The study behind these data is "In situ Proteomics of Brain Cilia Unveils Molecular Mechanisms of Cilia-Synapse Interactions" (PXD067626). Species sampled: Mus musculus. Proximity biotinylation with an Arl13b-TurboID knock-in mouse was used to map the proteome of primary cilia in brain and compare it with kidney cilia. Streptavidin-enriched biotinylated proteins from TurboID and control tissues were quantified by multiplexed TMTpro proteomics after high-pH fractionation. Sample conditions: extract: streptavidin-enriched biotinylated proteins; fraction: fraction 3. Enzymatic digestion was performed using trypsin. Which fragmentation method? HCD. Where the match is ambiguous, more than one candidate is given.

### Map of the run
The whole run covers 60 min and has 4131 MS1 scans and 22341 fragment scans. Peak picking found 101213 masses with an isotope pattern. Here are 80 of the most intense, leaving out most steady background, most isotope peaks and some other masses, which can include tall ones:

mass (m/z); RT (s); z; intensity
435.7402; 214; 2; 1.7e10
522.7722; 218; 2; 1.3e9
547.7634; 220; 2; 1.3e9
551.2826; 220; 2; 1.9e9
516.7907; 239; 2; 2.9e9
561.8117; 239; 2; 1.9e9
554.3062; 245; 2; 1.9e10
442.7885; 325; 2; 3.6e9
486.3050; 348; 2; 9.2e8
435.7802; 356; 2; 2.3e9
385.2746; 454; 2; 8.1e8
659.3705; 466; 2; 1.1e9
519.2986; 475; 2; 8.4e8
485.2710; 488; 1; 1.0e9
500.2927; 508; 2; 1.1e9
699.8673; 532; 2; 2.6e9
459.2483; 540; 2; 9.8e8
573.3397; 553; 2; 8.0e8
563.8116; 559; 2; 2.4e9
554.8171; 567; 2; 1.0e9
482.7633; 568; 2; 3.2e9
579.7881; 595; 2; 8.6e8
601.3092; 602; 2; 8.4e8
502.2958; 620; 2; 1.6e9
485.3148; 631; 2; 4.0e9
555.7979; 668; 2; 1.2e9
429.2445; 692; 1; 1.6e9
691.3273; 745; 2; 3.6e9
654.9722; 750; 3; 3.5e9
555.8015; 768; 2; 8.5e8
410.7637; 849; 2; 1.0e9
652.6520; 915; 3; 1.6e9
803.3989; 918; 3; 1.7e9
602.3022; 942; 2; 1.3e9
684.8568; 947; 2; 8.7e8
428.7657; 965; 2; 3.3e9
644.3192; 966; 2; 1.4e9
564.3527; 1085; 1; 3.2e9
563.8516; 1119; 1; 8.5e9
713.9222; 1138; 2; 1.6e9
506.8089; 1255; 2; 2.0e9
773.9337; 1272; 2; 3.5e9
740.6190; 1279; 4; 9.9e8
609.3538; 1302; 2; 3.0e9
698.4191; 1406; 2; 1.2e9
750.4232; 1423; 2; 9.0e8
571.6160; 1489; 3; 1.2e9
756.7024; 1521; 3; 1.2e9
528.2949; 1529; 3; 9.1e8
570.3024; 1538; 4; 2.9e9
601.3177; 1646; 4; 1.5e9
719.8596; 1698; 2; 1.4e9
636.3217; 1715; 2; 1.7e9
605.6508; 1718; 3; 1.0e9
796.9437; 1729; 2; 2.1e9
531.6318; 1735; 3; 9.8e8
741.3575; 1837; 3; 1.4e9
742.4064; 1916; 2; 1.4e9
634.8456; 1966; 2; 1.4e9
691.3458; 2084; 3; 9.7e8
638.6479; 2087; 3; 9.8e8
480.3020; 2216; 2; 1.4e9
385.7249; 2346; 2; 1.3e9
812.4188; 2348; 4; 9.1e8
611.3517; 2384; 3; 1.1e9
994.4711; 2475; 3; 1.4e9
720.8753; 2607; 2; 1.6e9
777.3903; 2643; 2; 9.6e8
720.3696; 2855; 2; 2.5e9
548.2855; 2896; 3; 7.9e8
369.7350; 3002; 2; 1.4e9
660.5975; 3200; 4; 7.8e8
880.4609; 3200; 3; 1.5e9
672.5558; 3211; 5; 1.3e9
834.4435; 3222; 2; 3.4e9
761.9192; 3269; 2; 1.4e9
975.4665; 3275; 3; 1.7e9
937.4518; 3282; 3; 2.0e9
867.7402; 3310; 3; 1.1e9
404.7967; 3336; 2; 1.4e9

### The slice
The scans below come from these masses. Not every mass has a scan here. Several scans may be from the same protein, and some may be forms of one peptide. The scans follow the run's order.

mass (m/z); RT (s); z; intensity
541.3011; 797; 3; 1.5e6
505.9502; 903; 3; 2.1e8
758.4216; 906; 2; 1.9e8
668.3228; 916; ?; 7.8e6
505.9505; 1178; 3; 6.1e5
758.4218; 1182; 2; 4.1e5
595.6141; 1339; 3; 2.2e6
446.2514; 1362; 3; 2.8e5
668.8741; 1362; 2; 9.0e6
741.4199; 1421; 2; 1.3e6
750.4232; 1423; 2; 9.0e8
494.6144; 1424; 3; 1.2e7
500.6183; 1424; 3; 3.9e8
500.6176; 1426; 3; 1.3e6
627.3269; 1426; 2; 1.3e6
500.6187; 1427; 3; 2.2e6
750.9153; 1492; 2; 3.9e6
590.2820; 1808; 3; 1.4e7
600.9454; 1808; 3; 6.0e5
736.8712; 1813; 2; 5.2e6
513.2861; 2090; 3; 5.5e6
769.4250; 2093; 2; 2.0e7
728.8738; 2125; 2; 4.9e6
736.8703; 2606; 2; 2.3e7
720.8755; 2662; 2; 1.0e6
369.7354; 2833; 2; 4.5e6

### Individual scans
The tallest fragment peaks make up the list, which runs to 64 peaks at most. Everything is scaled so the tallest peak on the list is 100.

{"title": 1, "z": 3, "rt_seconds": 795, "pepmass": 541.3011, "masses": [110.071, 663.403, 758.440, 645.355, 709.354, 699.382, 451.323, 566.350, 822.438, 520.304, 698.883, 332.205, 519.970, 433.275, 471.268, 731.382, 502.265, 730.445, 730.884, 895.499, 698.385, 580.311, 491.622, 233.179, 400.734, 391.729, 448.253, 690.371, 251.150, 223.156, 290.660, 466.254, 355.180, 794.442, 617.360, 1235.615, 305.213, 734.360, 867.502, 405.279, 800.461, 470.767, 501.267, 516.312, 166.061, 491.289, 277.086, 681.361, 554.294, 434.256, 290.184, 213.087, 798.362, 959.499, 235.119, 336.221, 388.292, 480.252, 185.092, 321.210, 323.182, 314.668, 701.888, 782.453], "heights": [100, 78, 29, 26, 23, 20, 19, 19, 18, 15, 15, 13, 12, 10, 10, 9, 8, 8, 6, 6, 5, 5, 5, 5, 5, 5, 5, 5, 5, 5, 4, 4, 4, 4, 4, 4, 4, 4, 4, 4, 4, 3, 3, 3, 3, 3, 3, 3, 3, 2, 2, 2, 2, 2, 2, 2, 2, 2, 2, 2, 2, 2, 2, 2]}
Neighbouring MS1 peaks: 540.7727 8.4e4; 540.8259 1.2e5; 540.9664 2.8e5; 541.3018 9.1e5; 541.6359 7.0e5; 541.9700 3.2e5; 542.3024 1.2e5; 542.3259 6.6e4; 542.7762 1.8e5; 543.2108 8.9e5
First choice: [TMTpro]-QM[Oxidation]ELHPDK[TMTpro] - secure, 99%
From: Unconventional myosin-VI (Myo6, Q64331)
Explained peaks: [(110.071, "H immonium"), (185.092, "internal PD-CO"), (213.087, "internal PD"), (223.156, "internal LH-CO"), (235.119, "internal HP"), (251.150, "internal LH"), (277.086, "internal M[Oxidation]E"), (305.213, "whole tag"), (332.205, "y3²⁺"), (391.729, "y4-H2O²⁺"), (400.734, "y4²⁺"), (405.279, "a1"), (433.275, "b1"), (451.323, "y1"), (480.252, "b5²⁺"), (516.312, "b2-CH4SO"), (519.970, "prec-CH4SO³⁺"), (520.304, "prec-CH4SO³⁺ 13C"), (566.350, "y2"), (580.311, "b2"), (645.355, "b3-CH4SO"), (663.403, "y3"), (681.361, "a3"), (709.354, "b3"), (758.440, "b4-CH4SO"), (782.453, "y4-H2O"), (794.442, "a4"), (800.461, "y4"), (822.438, "b4"), (895.499, "b5-CH4SO"), (959.499, "b5")]

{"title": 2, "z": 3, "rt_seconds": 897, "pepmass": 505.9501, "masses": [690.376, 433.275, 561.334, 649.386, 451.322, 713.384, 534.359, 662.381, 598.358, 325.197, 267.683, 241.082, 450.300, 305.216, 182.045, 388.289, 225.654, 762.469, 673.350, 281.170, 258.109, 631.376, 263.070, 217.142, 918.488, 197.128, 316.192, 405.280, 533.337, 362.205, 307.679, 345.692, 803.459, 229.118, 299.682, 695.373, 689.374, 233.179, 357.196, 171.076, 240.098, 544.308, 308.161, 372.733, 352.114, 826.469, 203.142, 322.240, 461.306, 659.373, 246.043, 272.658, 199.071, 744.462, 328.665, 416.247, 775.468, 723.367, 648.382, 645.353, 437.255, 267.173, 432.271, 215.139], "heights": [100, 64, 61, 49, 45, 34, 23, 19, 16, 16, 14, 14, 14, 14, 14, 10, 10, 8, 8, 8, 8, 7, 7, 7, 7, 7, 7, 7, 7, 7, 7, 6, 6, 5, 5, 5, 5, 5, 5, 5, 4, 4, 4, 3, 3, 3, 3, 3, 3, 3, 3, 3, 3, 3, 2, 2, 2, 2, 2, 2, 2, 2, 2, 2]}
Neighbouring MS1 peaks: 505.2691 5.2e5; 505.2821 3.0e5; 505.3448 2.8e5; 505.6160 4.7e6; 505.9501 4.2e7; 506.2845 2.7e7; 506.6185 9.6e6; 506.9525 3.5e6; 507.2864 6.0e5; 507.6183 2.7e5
First choice: [TMTpro]-QQEIDM[Oxidation]K[TMTpro] - secure, 99%
From: Unconventional myosin-VI (Myo6, Q64331)
Explained peaks: [(229.118, "internal ID"), (240.098, "internal QE-H2O"), (258.109, "internal QE"), (263.070, "internal DM[Oxidation]"), (267.683, "y2-CH4SO²⁺"), (299.682, "y2²⁺"), (305.216, "whole tag"), (325.197, "y3-CH4SO²⁺"), (357.196, "y3²⁺"), (405.280, "a1"), (433.275, "b1"), (451.322, "y1"), (533.337, "a2"), (534.359, "y2-CH4SO"), (544.308, "b2-NH3"), (561.334, "b2"), (598.358, "y2"), (649.386, "y3-CH4SO"), (662.381, "a3"), (673.350, "b3-NH3"), (690.376, "b3"), (695.373, "y3-H2O"), (713.384, "y3"), (762.469, "y4-CH4SO"), (775.468, "a4"), (803.459, "b4"), (826.469, "y4"), (918.488, "b5")]

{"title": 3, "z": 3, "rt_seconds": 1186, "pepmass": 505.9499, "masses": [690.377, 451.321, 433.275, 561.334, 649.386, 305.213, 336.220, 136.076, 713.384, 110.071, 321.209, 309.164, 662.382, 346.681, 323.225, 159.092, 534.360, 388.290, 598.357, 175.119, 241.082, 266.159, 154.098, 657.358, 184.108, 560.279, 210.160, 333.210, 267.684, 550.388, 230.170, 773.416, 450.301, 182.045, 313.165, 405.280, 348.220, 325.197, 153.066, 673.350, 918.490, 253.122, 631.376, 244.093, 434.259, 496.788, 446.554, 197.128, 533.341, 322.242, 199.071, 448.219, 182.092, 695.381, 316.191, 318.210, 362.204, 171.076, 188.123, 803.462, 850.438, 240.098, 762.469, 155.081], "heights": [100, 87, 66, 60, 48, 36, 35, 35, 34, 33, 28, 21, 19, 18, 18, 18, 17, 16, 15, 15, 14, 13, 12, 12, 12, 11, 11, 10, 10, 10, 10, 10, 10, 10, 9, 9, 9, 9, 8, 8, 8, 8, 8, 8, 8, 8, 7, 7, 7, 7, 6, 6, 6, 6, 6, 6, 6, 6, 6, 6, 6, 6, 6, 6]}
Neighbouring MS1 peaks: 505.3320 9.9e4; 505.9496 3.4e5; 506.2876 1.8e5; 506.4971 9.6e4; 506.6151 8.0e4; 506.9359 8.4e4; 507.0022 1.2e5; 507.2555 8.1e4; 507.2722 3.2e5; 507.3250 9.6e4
Same precursor as scan 2, but 5 min later. The peaks in common include scan 2's b1, b2, b3, b4, b5, y1, y2 and y3.
First choice: [TMTpro]-QQEIDM[Oxidation]K[TMTpro] - secure, 99%
From: Unconventional myosin-VI (Myo6, Q64331)
Explained peaks: [(305.213, "whole tag"), (405.280, "a1"), (433.275, "b1"), (451.321, "y1"), (533.341, "a2"), (534.360, "y2-CH4SO"), (561.334, "b2"), (598.357, "y2"), (649.386, "y3-CH4SO"), (662.382, "a3"), (673.350, "b3-NH3"), (690.377, "b3"), (695.381, "y3-H2O"), (713.384, "y3"), (762.469, "y4-CH4SO"), (803.462, "b4"), (918.490, "b5")]

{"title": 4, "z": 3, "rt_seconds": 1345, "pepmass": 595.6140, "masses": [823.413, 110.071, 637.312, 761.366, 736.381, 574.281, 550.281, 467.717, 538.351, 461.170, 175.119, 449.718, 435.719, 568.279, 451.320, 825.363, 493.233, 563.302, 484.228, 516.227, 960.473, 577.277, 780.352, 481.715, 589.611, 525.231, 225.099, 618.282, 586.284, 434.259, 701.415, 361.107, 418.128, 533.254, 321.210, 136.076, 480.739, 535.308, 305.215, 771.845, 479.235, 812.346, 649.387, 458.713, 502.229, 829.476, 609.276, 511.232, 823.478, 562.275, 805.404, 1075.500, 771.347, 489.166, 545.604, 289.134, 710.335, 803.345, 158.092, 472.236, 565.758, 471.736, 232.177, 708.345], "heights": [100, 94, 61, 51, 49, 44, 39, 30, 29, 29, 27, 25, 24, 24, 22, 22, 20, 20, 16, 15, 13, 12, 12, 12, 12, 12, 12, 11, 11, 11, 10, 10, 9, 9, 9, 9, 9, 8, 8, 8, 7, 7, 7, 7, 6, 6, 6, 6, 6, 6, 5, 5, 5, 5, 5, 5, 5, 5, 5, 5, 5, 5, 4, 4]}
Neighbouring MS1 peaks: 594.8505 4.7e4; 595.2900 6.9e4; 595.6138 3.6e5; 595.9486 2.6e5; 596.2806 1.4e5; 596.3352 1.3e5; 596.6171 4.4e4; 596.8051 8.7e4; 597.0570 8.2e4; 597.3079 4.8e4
First choice: [TMTpro]-EEM[Oxidation]DHSVSPFMR - secure, 99%
From: Sulfotransferase 1 family member D1 (Sult1d1, Q3UZZ6)
Explained peaks: [(110.071, "H immonium"), (158.092, "y1-NH3"), (175.119, "y1"), (225.099, "internal HS"), (289.134, "y2-NH3"), (305.215, "whole tag"), (434.259, "b1"), (471.736, "y8-H2O²⁺"), (472.236, "y8-H2O²⁺ 13C"), (480.739, "y8²⁺"), (481.715, "b5²⁺"), (516.227, "b6-H2O²⁺"), (525.231, "b6²⁺"), (533.254, "y4-NH3"), (535.308, "a2"), (550.281, "y4"), (563.302, "b2"), (565.758, "b7-H2O²⁺"), (574.281, "prec-CH4SO³⁺"), (589.611, "prec-H2O³⁺"), (609.276, "b8-H2O²⁺"), (618.282, "b8²⁺"), (637.312, "y5"), (710.335, "b3"), (736.381, "y6"), (761.366, "b4-CH4SO"), (805.404, "y7-H2O"), (823.413, "y7"), (825.363, "b4"), (960.473, "y8"), (1075.500, "y9")]

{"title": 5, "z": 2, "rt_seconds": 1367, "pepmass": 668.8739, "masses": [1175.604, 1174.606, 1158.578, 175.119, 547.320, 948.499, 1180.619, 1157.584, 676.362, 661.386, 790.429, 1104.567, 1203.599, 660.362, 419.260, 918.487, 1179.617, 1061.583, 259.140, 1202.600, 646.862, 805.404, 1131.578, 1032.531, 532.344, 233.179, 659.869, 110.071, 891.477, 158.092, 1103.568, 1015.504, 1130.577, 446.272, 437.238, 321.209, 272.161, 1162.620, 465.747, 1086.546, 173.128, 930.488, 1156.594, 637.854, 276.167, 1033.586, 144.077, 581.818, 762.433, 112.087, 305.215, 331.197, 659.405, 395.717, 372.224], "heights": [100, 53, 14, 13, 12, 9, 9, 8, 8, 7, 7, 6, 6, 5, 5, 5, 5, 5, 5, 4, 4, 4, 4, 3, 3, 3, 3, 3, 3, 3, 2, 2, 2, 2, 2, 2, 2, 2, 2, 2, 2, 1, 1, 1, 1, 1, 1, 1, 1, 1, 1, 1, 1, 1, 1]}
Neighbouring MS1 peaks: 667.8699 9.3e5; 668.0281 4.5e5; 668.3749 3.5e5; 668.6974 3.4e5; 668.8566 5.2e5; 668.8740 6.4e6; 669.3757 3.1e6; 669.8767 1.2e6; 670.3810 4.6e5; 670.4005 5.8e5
First choice: [TMTpro]-NLEETGLTR - secure, 99%
From: Unconventional myosin-VI (Myo6, Q64331)
Explained peaks: [(112.087, "R-NH3 immonium"), (158.092, "y1-NH3"), (175.119, "y1"), (259.140, "y2-NH3"), (272.161, "internal TGL"), (276.167, "y2"), (305.215, "whole tag"), (372.224, "y3-NH3"), (419.260, "b1"), (446.272, "y4"), (532.344, "b2"), (547.320, "y5"), (659.869, "prec-H2O²⁺"), (660.362, "prec-NH3²⁺"), (661.386, "b3"), (676.362, "y6"), (762.433, "a4"), (790.429, "b4"), (805.404, "y7"), (891.477, "b5"), (918.487, "y8"), (930.488, "b6-H2O"), (948.499, "b6"), (1033.586, "a7"), (1061.583, "b7"), (1162.620, "b8")]

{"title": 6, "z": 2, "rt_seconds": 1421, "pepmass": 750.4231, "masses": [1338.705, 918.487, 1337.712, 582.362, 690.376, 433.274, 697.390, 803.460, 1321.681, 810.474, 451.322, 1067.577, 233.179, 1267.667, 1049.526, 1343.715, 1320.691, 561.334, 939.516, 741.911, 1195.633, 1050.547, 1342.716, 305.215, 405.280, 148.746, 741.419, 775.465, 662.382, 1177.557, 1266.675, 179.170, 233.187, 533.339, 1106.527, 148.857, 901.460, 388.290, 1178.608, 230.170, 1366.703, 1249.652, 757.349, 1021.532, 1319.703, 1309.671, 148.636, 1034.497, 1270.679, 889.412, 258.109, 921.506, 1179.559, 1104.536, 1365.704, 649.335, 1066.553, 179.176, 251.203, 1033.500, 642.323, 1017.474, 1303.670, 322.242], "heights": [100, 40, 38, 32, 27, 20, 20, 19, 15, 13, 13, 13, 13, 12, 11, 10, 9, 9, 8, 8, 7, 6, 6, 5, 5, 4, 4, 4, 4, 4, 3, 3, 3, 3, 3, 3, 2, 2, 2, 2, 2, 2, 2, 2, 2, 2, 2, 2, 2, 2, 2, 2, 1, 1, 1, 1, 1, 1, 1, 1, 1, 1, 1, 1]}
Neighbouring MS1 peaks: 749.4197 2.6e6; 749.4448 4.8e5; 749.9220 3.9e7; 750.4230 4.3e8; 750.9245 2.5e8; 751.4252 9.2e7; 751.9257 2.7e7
Relative to scan 3, this peptide measures about 16.00 Da lighter. Shared peaks include that scan's b1, b2, b3, b4, b5 and y1. Moved by the same mass: that scan's y2 to 582.362, y3 to 697.390.
First choice: [TMTpro]-QQEIDMK[TMTpro] - secure, 99%
From: Unconventional myosin-VI (Myo6, Q64331)
Explained peaks: [(258.109, "internal QE"), (305.215, "whole tag"), (405.280, "a1"), (433.274, "b1"), (451.322, "y1"), (533.339, "a2"), (561.334, "b2"), (582.362, "y2"), (662.382, "a3"), (690.376, "b3"), (697.390, "y3"), (741.419, "prec-H2O²⁺"), (741.911, "prec-NH3²⁺"), (775.465, "a4"), (803.460, "b4"), (810.474, "y4"), (901.460, "b5-NH3"), (918.487, "b5"), (921.506, "y5-H2O"), (939.516, "y5"), (1021.532, "a6"), (1049.526, "b6"), (1050.547, "y6-NH3"), (1067.577, "y6")]

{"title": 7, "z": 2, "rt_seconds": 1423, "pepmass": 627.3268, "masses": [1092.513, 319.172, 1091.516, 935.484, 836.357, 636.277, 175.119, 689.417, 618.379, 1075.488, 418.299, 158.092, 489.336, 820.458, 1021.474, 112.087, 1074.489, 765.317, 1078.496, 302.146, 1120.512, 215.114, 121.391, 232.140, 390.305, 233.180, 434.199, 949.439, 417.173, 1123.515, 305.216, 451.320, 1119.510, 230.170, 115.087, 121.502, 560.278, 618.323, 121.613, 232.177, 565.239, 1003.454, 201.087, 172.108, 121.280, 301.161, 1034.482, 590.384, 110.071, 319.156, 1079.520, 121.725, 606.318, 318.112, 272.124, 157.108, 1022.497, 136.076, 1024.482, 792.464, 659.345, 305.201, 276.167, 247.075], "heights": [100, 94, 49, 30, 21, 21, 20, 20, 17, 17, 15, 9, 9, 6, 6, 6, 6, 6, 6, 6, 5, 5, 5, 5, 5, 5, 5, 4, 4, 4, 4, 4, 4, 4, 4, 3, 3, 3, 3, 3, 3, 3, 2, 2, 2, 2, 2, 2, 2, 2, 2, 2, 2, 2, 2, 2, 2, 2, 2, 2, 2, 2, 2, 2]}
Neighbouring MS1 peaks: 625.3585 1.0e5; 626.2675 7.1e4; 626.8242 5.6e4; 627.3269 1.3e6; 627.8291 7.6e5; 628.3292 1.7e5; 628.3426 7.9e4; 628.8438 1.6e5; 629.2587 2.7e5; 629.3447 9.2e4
First choice: [TMTpro]-LAEAMDSGR - secure, 99%
From: Hydroxyproline dehydrogenase (Prodh2, Q8VCZ9)
Explained peaks: [(112.087, "R-NH3 immonium"), (157.108, "y1-H2O"), (158.092, "y1-NH3"), (175.119, "y1"), (201.087, "internal AE"), (215.114, "y2-NH3"), (232.140, "y2"), (247.075, "internal MD"), (272.124, "internal AEA"), (301.161, "y3-H2O"), (302.146, "y3-NH3"), (305.216, "whole tag"), (318.112, "internal AMD"), (319.172, "y3"), (390.305, "a1"), (417.173, "y4-NH3"), (418.299, "b1"), (434.199, "y4"), (489.336, "b2"), (565.239, "y5"), (590.384, "a3"), (618.323, "prec-H2O²⁺"), (618.379, "b3"), (636.277, "y6"), (689.417, "b4"), (765.317, "y7"), (792.464, "a5"), (820.458, "b5"), (836.357, "y8"), (935.484, "b6")]

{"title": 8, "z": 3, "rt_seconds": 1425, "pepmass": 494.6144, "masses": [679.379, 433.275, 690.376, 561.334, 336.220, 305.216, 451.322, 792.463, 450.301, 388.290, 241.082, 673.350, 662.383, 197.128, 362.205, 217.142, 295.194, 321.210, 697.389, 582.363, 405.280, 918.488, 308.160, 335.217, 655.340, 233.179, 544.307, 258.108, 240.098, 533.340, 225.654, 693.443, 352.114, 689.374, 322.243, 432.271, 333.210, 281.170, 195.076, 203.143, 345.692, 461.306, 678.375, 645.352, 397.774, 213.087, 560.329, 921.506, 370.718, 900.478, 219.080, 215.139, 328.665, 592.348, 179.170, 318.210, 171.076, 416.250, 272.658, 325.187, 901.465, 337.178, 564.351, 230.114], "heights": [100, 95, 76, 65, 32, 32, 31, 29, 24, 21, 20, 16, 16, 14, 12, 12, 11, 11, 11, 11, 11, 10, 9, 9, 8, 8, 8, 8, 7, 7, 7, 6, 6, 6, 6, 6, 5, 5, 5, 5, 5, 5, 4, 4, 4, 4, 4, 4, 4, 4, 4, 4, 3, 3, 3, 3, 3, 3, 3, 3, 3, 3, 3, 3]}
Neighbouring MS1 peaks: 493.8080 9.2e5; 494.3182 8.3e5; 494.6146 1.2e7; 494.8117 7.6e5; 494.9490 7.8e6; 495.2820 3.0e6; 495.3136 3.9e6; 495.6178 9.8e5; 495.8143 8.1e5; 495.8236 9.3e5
Compared with scan 6, this peptide measures about 18.01 Da lighter. The peaks in common include that scan's b1, b2, b3, y1 and y2. Shifted by that mass: scan 6's b5 to 900.478, y3 to 679.379, y4 to 792.463, y5 to 921.506.
First choice: [TMTpro]-QQEID[Dehydrated]MK[TMTpro] - probable, 85%
From: Unconventional myosin-VI (Myo6, Q64331)
Explained peaks: [(230.114, "internal QE-CO"), (240.098, "internal QE-H2O"), (258.108, "internal QE"), (305.216, "whole tag"), (405.280, "a1"), (433.275, "b1"), (451.322, "y1"), (533.340, "a2"), (544.307, "b2-NH3"), (561.334, "b2"), (564.351, "y2-H2O"), (582.363, "y2"), (662.383, "a3"), (673.350, "b3-NH3"), (679.379, "y3"), (690.376, "b3"), (792.463, "y4"), (900.478, "b5"), (921.506, "y5")]

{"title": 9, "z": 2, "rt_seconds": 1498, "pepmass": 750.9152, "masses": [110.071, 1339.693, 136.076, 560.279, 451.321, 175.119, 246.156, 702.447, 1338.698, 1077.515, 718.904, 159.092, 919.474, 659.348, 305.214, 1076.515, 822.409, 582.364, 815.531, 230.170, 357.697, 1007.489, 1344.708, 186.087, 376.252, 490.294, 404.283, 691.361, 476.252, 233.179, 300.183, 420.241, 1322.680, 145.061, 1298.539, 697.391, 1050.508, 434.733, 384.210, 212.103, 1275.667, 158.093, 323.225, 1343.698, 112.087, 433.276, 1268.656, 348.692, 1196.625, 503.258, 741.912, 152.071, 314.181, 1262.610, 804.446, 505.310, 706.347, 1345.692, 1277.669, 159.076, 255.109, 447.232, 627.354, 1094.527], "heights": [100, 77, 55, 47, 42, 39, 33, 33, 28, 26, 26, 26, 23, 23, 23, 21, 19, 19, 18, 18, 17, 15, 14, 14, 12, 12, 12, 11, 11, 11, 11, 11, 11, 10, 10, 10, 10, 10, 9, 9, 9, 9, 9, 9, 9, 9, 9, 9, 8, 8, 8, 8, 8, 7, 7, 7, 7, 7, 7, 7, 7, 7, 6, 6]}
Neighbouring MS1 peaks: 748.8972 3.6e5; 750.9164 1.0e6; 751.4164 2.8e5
Relative to scan 6, this peptide measures about 0.98 Da heavier. Recurring here: scan 6's b1, y1, y2 and y3. Moved by the same mass: that scan's b3 to 691.361, b4 to 804.446, b5 to 919.474, b6 to 1050.508.
First choice: [TMTpro]-QQ[Deamidated]EIDMK[TMTpro] - favoured, 65%
From: Unconventional myosin-VI (Myo6, Q64331), if the peptide is right
Explained peaks: [(305.214, "whole tag"), (433.276, "b1"), (451.321, "y1"), (582.364, "y2"), (691.361, "b3"), (697.391, "y3"), (741.912, "prec-H2O²⁺"), (804.446, "b4"), (919.474, "b5"), (1050.508, "b6")]

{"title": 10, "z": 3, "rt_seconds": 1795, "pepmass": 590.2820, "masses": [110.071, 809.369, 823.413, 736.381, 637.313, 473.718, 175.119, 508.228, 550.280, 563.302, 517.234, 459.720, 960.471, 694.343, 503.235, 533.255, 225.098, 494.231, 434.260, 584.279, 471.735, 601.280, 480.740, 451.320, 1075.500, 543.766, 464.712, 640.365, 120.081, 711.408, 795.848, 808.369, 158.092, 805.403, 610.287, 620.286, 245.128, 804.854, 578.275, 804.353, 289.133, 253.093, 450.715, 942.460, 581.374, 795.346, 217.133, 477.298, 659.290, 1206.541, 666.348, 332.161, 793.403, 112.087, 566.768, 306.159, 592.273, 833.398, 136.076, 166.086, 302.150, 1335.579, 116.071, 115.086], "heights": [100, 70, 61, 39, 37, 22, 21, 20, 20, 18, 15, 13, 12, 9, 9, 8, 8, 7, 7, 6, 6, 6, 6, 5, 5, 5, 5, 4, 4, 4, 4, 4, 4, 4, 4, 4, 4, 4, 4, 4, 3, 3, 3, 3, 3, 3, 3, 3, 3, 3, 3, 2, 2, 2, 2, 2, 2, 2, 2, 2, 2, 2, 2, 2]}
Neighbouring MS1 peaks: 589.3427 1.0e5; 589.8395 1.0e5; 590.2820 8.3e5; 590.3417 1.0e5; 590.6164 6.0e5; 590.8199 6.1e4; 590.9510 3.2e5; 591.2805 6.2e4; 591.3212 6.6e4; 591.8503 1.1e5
Relative to scan 4, this peptide measures about 16.00 Da lighter. The peaks in common include scan 4's y1, y4, y5, y6, y7, y8, y8²⁺ and y9. Moved by the same mass, divided by the ion's charge: scan 4's b3 to 694.343, b4 to 809.369, b5²⁺ to 473.718, b6²⁺ to 517.234, b8²⁺ to 610.287.
First choice: [TMTpro]-EEMDHSVSPFMR - secure, 99%
From: Sulfotransferase 1 family member D1 (Sult1d1, Q3UZZ6)
Explained peaks: [(110.071, "H immonium"), (112.087, "R-NH3 immonium"), (120.081, "F immonium"), (158.092, "y1-NH3"), (175.119, "y1"), (217.133, "internal PF-CO"), (225.098, "internal HS"), (245.128, "internal PF"), (253.093, "internal DH"), (289.133, "y2-NH3"), (306.159, "y2"), (332.161, "internal SPF"), (434.260, "b1"), (464.712, "b5-H2O²⁺"), (471.735, "y8-H2O²⁺"), (473.718, "b5²⁺"), (480.740, "y8²⁺"), (508.228, "b6-H2O²⁺"), (517.234, "b6²⁺"), (533.255, "y4-NH3"), (550.280, "y4"), (563.302, "b2"), (566.768, "b7²⁺"), (584.279, "prec-H2O³⁺"), (601.280, "b8-H2O²⁺"), (610.287, "b8²⁺"), (620.286, "y5-NH3"), (637.313, "y5"), (659.290, "y11-H2O²⁺"), (666.348, "a3"), (694.343, "b3"), (736.381, "y6"), (805.403, "y7-H2O"), (809.369, "b4"), (823.413, "y7"), (942.460, "y8-H2O"), (960.471, "y8"), (1075.500, "y9"), (1206.541, "y10"), (1335.579, "y11")]

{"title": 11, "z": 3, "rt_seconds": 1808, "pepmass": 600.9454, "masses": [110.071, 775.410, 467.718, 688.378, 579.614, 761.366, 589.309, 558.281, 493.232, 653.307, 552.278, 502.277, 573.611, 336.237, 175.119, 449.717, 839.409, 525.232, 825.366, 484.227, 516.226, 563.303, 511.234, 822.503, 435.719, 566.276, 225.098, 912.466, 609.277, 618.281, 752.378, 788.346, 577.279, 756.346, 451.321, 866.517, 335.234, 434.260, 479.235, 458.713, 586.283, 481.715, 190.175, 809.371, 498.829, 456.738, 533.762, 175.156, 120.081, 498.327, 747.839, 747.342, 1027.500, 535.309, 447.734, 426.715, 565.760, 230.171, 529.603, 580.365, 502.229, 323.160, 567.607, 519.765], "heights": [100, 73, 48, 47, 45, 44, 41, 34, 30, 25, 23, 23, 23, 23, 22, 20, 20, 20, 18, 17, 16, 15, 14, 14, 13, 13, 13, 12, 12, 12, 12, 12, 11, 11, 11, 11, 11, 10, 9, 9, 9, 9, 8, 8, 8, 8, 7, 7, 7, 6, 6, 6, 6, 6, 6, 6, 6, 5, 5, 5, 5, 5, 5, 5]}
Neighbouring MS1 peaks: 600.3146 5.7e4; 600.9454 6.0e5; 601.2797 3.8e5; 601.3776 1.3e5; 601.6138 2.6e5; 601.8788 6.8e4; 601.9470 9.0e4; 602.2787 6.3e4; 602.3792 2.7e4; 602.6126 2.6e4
Compared with scan 4, this peptide measures about 15.99 Da heavier. The peaks in common include scan 4's b1, b2, b4, b5²⁺, b6²⁺, b8²⁺ and y1. Moved by the same mass: that scan's y4 to 566.276, y5 to 653.307, y6 to 752.378, y7 to 839.409.
First choice: [TMTpro]-EEM[Oxidation]DHSVSPFM[Oxidation]R - secure, 99%
From: Sulfotransferase 1 family member D1 (Sult1d1, Q3UZZ6)
Explained peaks: [(110.071, "H immonium"), (120.081, "F immonium"), (175.119, "y1"), (434.260, "b1"), (481.715, "b5²⁺"), (502.277, "y4-CH4SO"), (516.226, "b6-H2O²⁺"), (525.232, "b6²⁺"), (535.309, "a2"), (563.303, "b2"), (565.760, "b7-H2O²⁺"), (566.276, "y4"), (579.614, "prec-CH4SO³⁺"), (589.309, "y5-CH4SO"), (609.277, "b8-H2O²⁺"), (618.281, "b8²⁺"), (653.307, "y5"), (688.378, "y6-CH4SO"), (752.378, "y6"), (761.366, "b4-CH4SO"), (775.410, "y7-CH4SO"), (825.366, "b4"), (839.409, "y7"), (912.466, "y8-CH4SO"), (1027.500, "y9-CH4SO")]

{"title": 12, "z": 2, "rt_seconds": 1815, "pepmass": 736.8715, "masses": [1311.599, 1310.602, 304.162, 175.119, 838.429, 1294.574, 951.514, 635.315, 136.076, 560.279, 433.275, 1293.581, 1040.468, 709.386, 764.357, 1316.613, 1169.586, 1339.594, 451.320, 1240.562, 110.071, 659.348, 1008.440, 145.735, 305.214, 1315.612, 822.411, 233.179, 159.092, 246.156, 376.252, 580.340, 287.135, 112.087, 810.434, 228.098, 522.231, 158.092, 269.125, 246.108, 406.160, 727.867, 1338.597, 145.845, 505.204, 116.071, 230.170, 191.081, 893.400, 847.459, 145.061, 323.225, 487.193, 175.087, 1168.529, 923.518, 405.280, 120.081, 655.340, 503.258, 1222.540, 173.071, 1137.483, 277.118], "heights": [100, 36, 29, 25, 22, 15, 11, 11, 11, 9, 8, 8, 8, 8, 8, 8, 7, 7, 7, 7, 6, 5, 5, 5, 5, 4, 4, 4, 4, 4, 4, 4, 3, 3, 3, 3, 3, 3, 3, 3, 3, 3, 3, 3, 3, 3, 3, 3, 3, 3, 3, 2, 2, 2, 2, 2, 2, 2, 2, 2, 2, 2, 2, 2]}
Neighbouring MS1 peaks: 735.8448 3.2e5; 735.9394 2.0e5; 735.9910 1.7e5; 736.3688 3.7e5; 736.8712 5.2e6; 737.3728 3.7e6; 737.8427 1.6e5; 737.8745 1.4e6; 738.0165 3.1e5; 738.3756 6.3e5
First choice: [TMTpro]-QFEEIW[Dioxidation]ER - probable, 90%
From: Unconventional myosin-VI (Myo6, Q64331)
Explained peaks: [(112.087, "R-NH3 immonium"), (120.081, "F immonium"), (158.092, "y1-NH3"), (159.092, "W immonium"), (175.119, "y1"), (287.135, "y2-NH3"), (304.162, "y2"), (305.214, "whole tag"), (405.280, "a1"), (406.160, "internal FEE"), (433.275, "b1"), (505.204, "y3-NH3"), (522.231, "y3"), (580.340, "b2"), (635.315, "y4"), (709.386, "b3"), (727.867, "prec-H2O²⁺"), (764.357, "y5"), (810.434, "a4"), (838.429, "b4"), (893.400, "y6"), (923.518, "a5"), (951.514, "b5"), (1040.468, "y7"), (1169.586, "b6")]

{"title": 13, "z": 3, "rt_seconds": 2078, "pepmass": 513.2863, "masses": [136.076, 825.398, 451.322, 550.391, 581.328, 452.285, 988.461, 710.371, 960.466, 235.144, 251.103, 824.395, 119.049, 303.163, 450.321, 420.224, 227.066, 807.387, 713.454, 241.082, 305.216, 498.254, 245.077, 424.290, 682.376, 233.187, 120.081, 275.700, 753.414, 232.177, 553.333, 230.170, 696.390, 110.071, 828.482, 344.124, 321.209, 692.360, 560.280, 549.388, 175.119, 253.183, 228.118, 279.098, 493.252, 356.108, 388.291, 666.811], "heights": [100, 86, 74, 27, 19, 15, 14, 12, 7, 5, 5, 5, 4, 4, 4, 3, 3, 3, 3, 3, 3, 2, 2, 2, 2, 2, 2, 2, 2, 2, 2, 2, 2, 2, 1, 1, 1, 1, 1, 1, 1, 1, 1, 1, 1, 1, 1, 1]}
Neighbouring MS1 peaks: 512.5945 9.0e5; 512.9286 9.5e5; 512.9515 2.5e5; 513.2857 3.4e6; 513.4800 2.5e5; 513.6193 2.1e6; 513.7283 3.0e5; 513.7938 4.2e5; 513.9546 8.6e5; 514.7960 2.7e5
First choice: [TMTpro]-FEEDYVK[TMTpro] - secure, 99%
From: Sulfotransferase 1 family member D1 (Sult1d1, Q3UZZ6)
Explained peaks: [(120.081, "F immonium"), (136.076, "Y immonium"), (227.066, "internal ED-H2O"), (245.077, "internal ED"), (251.103, "internal DY-CO"), (275.700, "y2²⁺"), (279.098, "internal DY"), (305.216, "whole tag"), (424.290, "a1"), (451.322, "y1"), (452.285, "b1"), (550.391, "y2"), (553.333, "a2"), (581.328, "b2"), (682.376, "a3"), (692.360, "b3-H2O"), (710.371, "b3"), (713.454, "y3"), (807.387, "b4-H2O"), (825.398, "b4"), (828.482, "y4"), (960.466, "a5"), (988.461, "b5")]

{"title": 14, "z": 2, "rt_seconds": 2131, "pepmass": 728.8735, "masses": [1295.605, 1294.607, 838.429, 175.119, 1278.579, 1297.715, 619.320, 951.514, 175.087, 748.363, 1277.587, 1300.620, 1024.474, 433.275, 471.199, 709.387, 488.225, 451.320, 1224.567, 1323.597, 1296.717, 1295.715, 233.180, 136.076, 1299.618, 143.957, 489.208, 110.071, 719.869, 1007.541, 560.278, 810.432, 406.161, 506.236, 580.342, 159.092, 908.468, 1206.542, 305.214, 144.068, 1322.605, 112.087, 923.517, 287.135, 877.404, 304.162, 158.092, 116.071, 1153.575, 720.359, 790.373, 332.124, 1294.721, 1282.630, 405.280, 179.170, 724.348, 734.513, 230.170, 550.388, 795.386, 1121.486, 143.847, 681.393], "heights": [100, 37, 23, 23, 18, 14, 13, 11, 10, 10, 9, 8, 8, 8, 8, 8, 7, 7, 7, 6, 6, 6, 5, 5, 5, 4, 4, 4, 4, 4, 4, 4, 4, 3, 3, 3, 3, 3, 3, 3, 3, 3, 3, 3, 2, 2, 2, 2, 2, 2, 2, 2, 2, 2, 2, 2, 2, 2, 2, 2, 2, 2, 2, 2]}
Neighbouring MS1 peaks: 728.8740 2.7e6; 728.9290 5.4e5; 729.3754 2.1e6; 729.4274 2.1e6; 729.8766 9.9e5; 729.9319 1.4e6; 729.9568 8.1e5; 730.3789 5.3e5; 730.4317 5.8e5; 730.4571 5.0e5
Relative to scan 12, the neutral mass is about 16.00 Da lighter. Recurring here: scan 12's b1, b2, b3, b4, b5, y1 and y2. Shifted by that mass: that scan's y3 to 506.236, y4 to 619.320, y5 to 748.363, y6 to 877.404, y7 to 1024.474.
First choice: [TMTpro]-QFEEIW[Oxidation]ER - probable, 90%
From: Unconventional myosin-VI (Myo6, Q64331)
Explained peaks: [(112.087, "R-NH3 immonium"), (158.092, "y1-NH3"), (159.092, "W immonium"), (175.119, "y1"), (287.135, "y2-NH3"), (304.162, "y2"), (305.214, "whole tag"), (405.280, "a1"), (406.161, "internal FEE"), (433.275, "b1"), (488.225, "y3-H2O"), (489.208, "y3-NH3"), (506.236, "y3"), (580.342, "b2"), (619.320, "y4"), (681.393, "a3"), (709.387, "b3"), (719.869, "prec-H2O²⁺"), (720.359, "prec-NH3²⁺"), (748.363, "y5"), (810.432, "a4"), (838.429, "b4"), (877.404, "y6"), (923.517, "a5"), (951.514, "b5"), (1024.474, "y7"), (1282.630, "b7")]

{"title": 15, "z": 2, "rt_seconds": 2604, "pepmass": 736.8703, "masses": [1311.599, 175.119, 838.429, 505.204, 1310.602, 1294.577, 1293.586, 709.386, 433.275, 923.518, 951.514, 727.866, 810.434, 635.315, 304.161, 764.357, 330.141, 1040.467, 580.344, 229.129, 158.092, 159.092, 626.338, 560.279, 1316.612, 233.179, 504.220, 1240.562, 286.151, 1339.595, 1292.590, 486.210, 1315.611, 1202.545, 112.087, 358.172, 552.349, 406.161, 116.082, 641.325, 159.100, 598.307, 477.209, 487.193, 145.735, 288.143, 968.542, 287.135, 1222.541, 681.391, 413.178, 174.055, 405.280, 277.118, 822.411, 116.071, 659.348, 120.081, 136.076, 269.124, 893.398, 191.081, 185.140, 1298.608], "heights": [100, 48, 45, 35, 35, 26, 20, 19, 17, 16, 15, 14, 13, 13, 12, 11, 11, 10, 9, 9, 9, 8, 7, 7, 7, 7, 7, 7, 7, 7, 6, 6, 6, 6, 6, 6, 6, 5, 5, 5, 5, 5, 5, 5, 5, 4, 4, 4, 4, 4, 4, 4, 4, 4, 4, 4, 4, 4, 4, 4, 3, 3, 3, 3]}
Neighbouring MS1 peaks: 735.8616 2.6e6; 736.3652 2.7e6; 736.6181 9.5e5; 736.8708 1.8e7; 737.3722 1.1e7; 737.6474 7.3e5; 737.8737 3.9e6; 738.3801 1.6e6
Same precursor as scan 12, but 13 min later. The peaks in common include scan 12's b4, b5, y1, y2, y4, y5, y6 and y7.
First choice: [TMTpro]-QFEEIW[Dioxidation]ER - probable, 90%
From: Unconventional myosin-VI (Myo6, Q64331)
Explained peaks: [(112.087, "R-NH3 immonium"), (120.081, "F immonium"), (158.092, "y1-NH3"), (159.092, "W immonium"), (175.119, "y1"), (277.118, "internal FE"), (286.151, "y2-H2O"), (287.135, "y2-NH3"), (304.161, "y2"), (405.280, "a1"), (406.161, "internal FEE"), (433.275, "b1"), (504.220, "y3-H2O"), (505.204, "y3-NH3"), (552.349, "a2"), (580.344, "b2"), (635.315, "y4"), (681.391, "a3"), (709.386, "b3"), (727.866, "prec-H2O²⁺"), (764.357, "y5"), (810.434, "a4"), (838.429, "b4"), (893.398, "y6"), (923.518, "a5"), (951.514, "b5"), (1040.467, "y7"), (1298.608, "b7")]

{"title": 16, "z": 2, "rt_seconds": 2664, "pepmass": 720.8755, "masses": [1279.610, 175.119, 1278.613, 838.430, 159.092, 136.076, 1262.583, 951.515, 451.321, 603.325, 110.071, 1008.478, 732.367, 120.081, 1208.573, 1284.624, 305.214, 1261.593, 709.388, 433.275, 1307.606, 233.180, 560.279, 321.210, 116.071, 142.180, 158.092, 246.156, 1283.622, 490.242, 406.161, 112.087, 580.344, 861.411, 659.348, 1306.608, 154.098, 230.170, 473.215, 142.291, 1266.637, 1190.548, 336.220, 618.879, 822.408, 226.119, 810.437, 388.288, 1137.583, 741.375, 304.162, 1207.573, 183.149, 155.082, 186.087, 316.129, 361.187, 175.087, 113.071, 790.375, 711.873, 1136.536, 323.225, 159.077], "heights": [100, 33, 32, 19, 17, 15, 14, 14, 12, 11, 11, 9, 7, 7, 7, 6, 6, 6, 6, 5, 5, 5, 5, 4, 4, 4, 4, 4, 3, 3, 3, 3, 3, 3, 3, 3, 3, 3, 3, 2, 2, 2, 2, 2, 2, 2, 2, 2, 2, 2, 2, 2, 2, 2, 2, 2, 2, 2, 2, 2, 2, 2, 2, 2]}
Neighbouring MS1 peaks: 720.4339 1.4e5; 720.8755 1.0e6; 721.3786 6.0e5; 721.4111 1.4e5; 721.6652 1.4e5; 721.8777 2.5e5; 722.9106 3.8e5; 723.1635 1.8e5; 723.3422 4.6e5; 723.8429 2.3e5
Compared with scan 14, this peptide measures about 16.00 Da lighter. Recurring here: scan 14's b1, b2, b3, b4, b5, y1 and y2. Shifted by that mass: that scan's b7 to 1266.637, y3 to 490.242, y4 to 603.325, y5 to 732.367, y6 to 861.411.
First choice: [TMTpro]-QFEEIWER - secure, 99%
From: Unconventional myosin-VI (Myo6, Q64331)
Explained peaks: [(112.087, "R-NH3 immonium"), (120.081, "F immonium"), (158.092, "y1-NH3"), (159.092, "W immonium"), (175.119, "y1"), (304.162, "y2"), (305.214, "whole tag"), (406.161, "internal FEE"), (433.275, "b1"), (473.215, "y3-NH3"), (490.242, "y3"), (580.344, "b2"), (603.325, "y4"), (709.388, "b3"), (711.873, "prec-H2O²⁺"), (732.367, "y5"), (810.437, "a4"), (838.430, "b4"), (861.411, "y6"), (951.515, "b5"), (1008.478, "y7"), (1137.583, "b6"), (1266.637, "b7")]

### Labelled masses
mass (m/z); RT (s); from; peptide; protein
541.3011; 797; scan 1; [TMTpro]-QM[Oxidation]ELHPDK[TMTpro]; Myo6
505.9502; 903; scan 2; [TMTpro]-QQEIDM[Oxidation]K[TMTpro]; Myo6
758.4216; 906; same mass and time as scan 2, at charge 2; [TMTpro]-QQEIDM[Oxidation]K[TMTpro]; Myo6
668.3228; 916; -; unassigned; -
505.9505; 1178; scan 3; [TMTpro]-QQEIDM[Oxidation]K[TMTpro]; Myo6
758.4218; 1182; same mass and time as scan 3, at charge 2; [TMTpro]-QQEIDM[Oxidation]K[TMTpro]; Myo6
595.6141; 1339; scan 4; [TMTpro]-EEM[Oxidation]DHSVSPFMR; Sult1d1
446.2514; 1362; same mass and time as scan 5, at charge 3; [TMTpro]-NLEETGLTR; Myo6
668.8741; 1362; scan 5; [TMTpro]-NLEETGLTR; Myo6
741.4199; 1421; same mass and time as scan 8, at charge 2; [TMTpro]-QQEID[Dehydrated]MK[TMTpro]; Myo6
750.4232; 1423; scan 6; [TMTpro]-QQEIDMK[TMTpro]; Myo6
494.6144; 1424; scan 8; [TMTpro]-QQEID[Dehydrated]MK[TMTpro]; Myo6
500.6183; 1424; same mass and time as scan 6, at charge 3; [TMTpro]-QQEIDMK[TMTpro]; Myo6
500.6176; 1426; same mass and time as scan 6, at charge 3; [TMTpro]-QQEIDMK[TMTpro]; Myo6
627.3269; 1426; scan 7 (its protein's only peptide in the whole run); [TMTpro]-LAEAMDSGR; Prodh2 (rests on one peptide)
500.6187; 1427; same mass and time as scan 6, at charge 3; [TMTpro]-QQEIDMK[TMTpro]; Myo6
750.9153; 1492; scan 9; [TMTpro]-QQ[Deamidated]EIDMK[TMTpro] (uncertain); Myo6, if the peptide is right
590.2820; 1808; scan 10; [TMTpro]-EEMDHSVSPFMR; Sult1d1
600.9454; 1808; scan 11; [TMTpro]-EEM[Oxidation]DHSVSPFM[Oxidation]R; Sult1d1
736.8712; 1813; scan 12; [TMTpro]-QFEEIW[Dioxidation]ER; Myo6
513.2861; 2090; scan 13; [TMTpro]-FEEDYVK[TMTpro]; Sult1d1
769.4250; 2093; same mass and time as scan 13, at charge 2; [TMTpro]-FEEDYVK[TMTpro]; Sult1d1
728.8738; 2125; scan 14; [TMTpro]-QFEEIW[Oxidation]ER; Myo6
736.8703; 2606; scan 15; [TMTpro]-QFEEIW[Dioxidation]ER; Myo6
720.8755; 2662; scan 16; [TMTpro]-QFEEIWER; Myo6
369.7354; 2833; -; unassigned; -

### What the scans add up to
- Scans 1, 2, 3, 5, 6, 8, 12, 14, 15 and 16: 4 peptides of Unconventional myosin-VI (Myo6, Q64331). These scans cover residues 1136-1142, 1182-1189, 1207-1215 and 1225-1232 of its 1262 residues. Scan 9 may belong here too.
- Scans 4, 10, 11 and 13: 2 peptides of Sulfotransferase 1 family member D1 (Sult1d1, Q3UZZ6). These scans cover residues 246-257 and 276-282 of its 295 residues.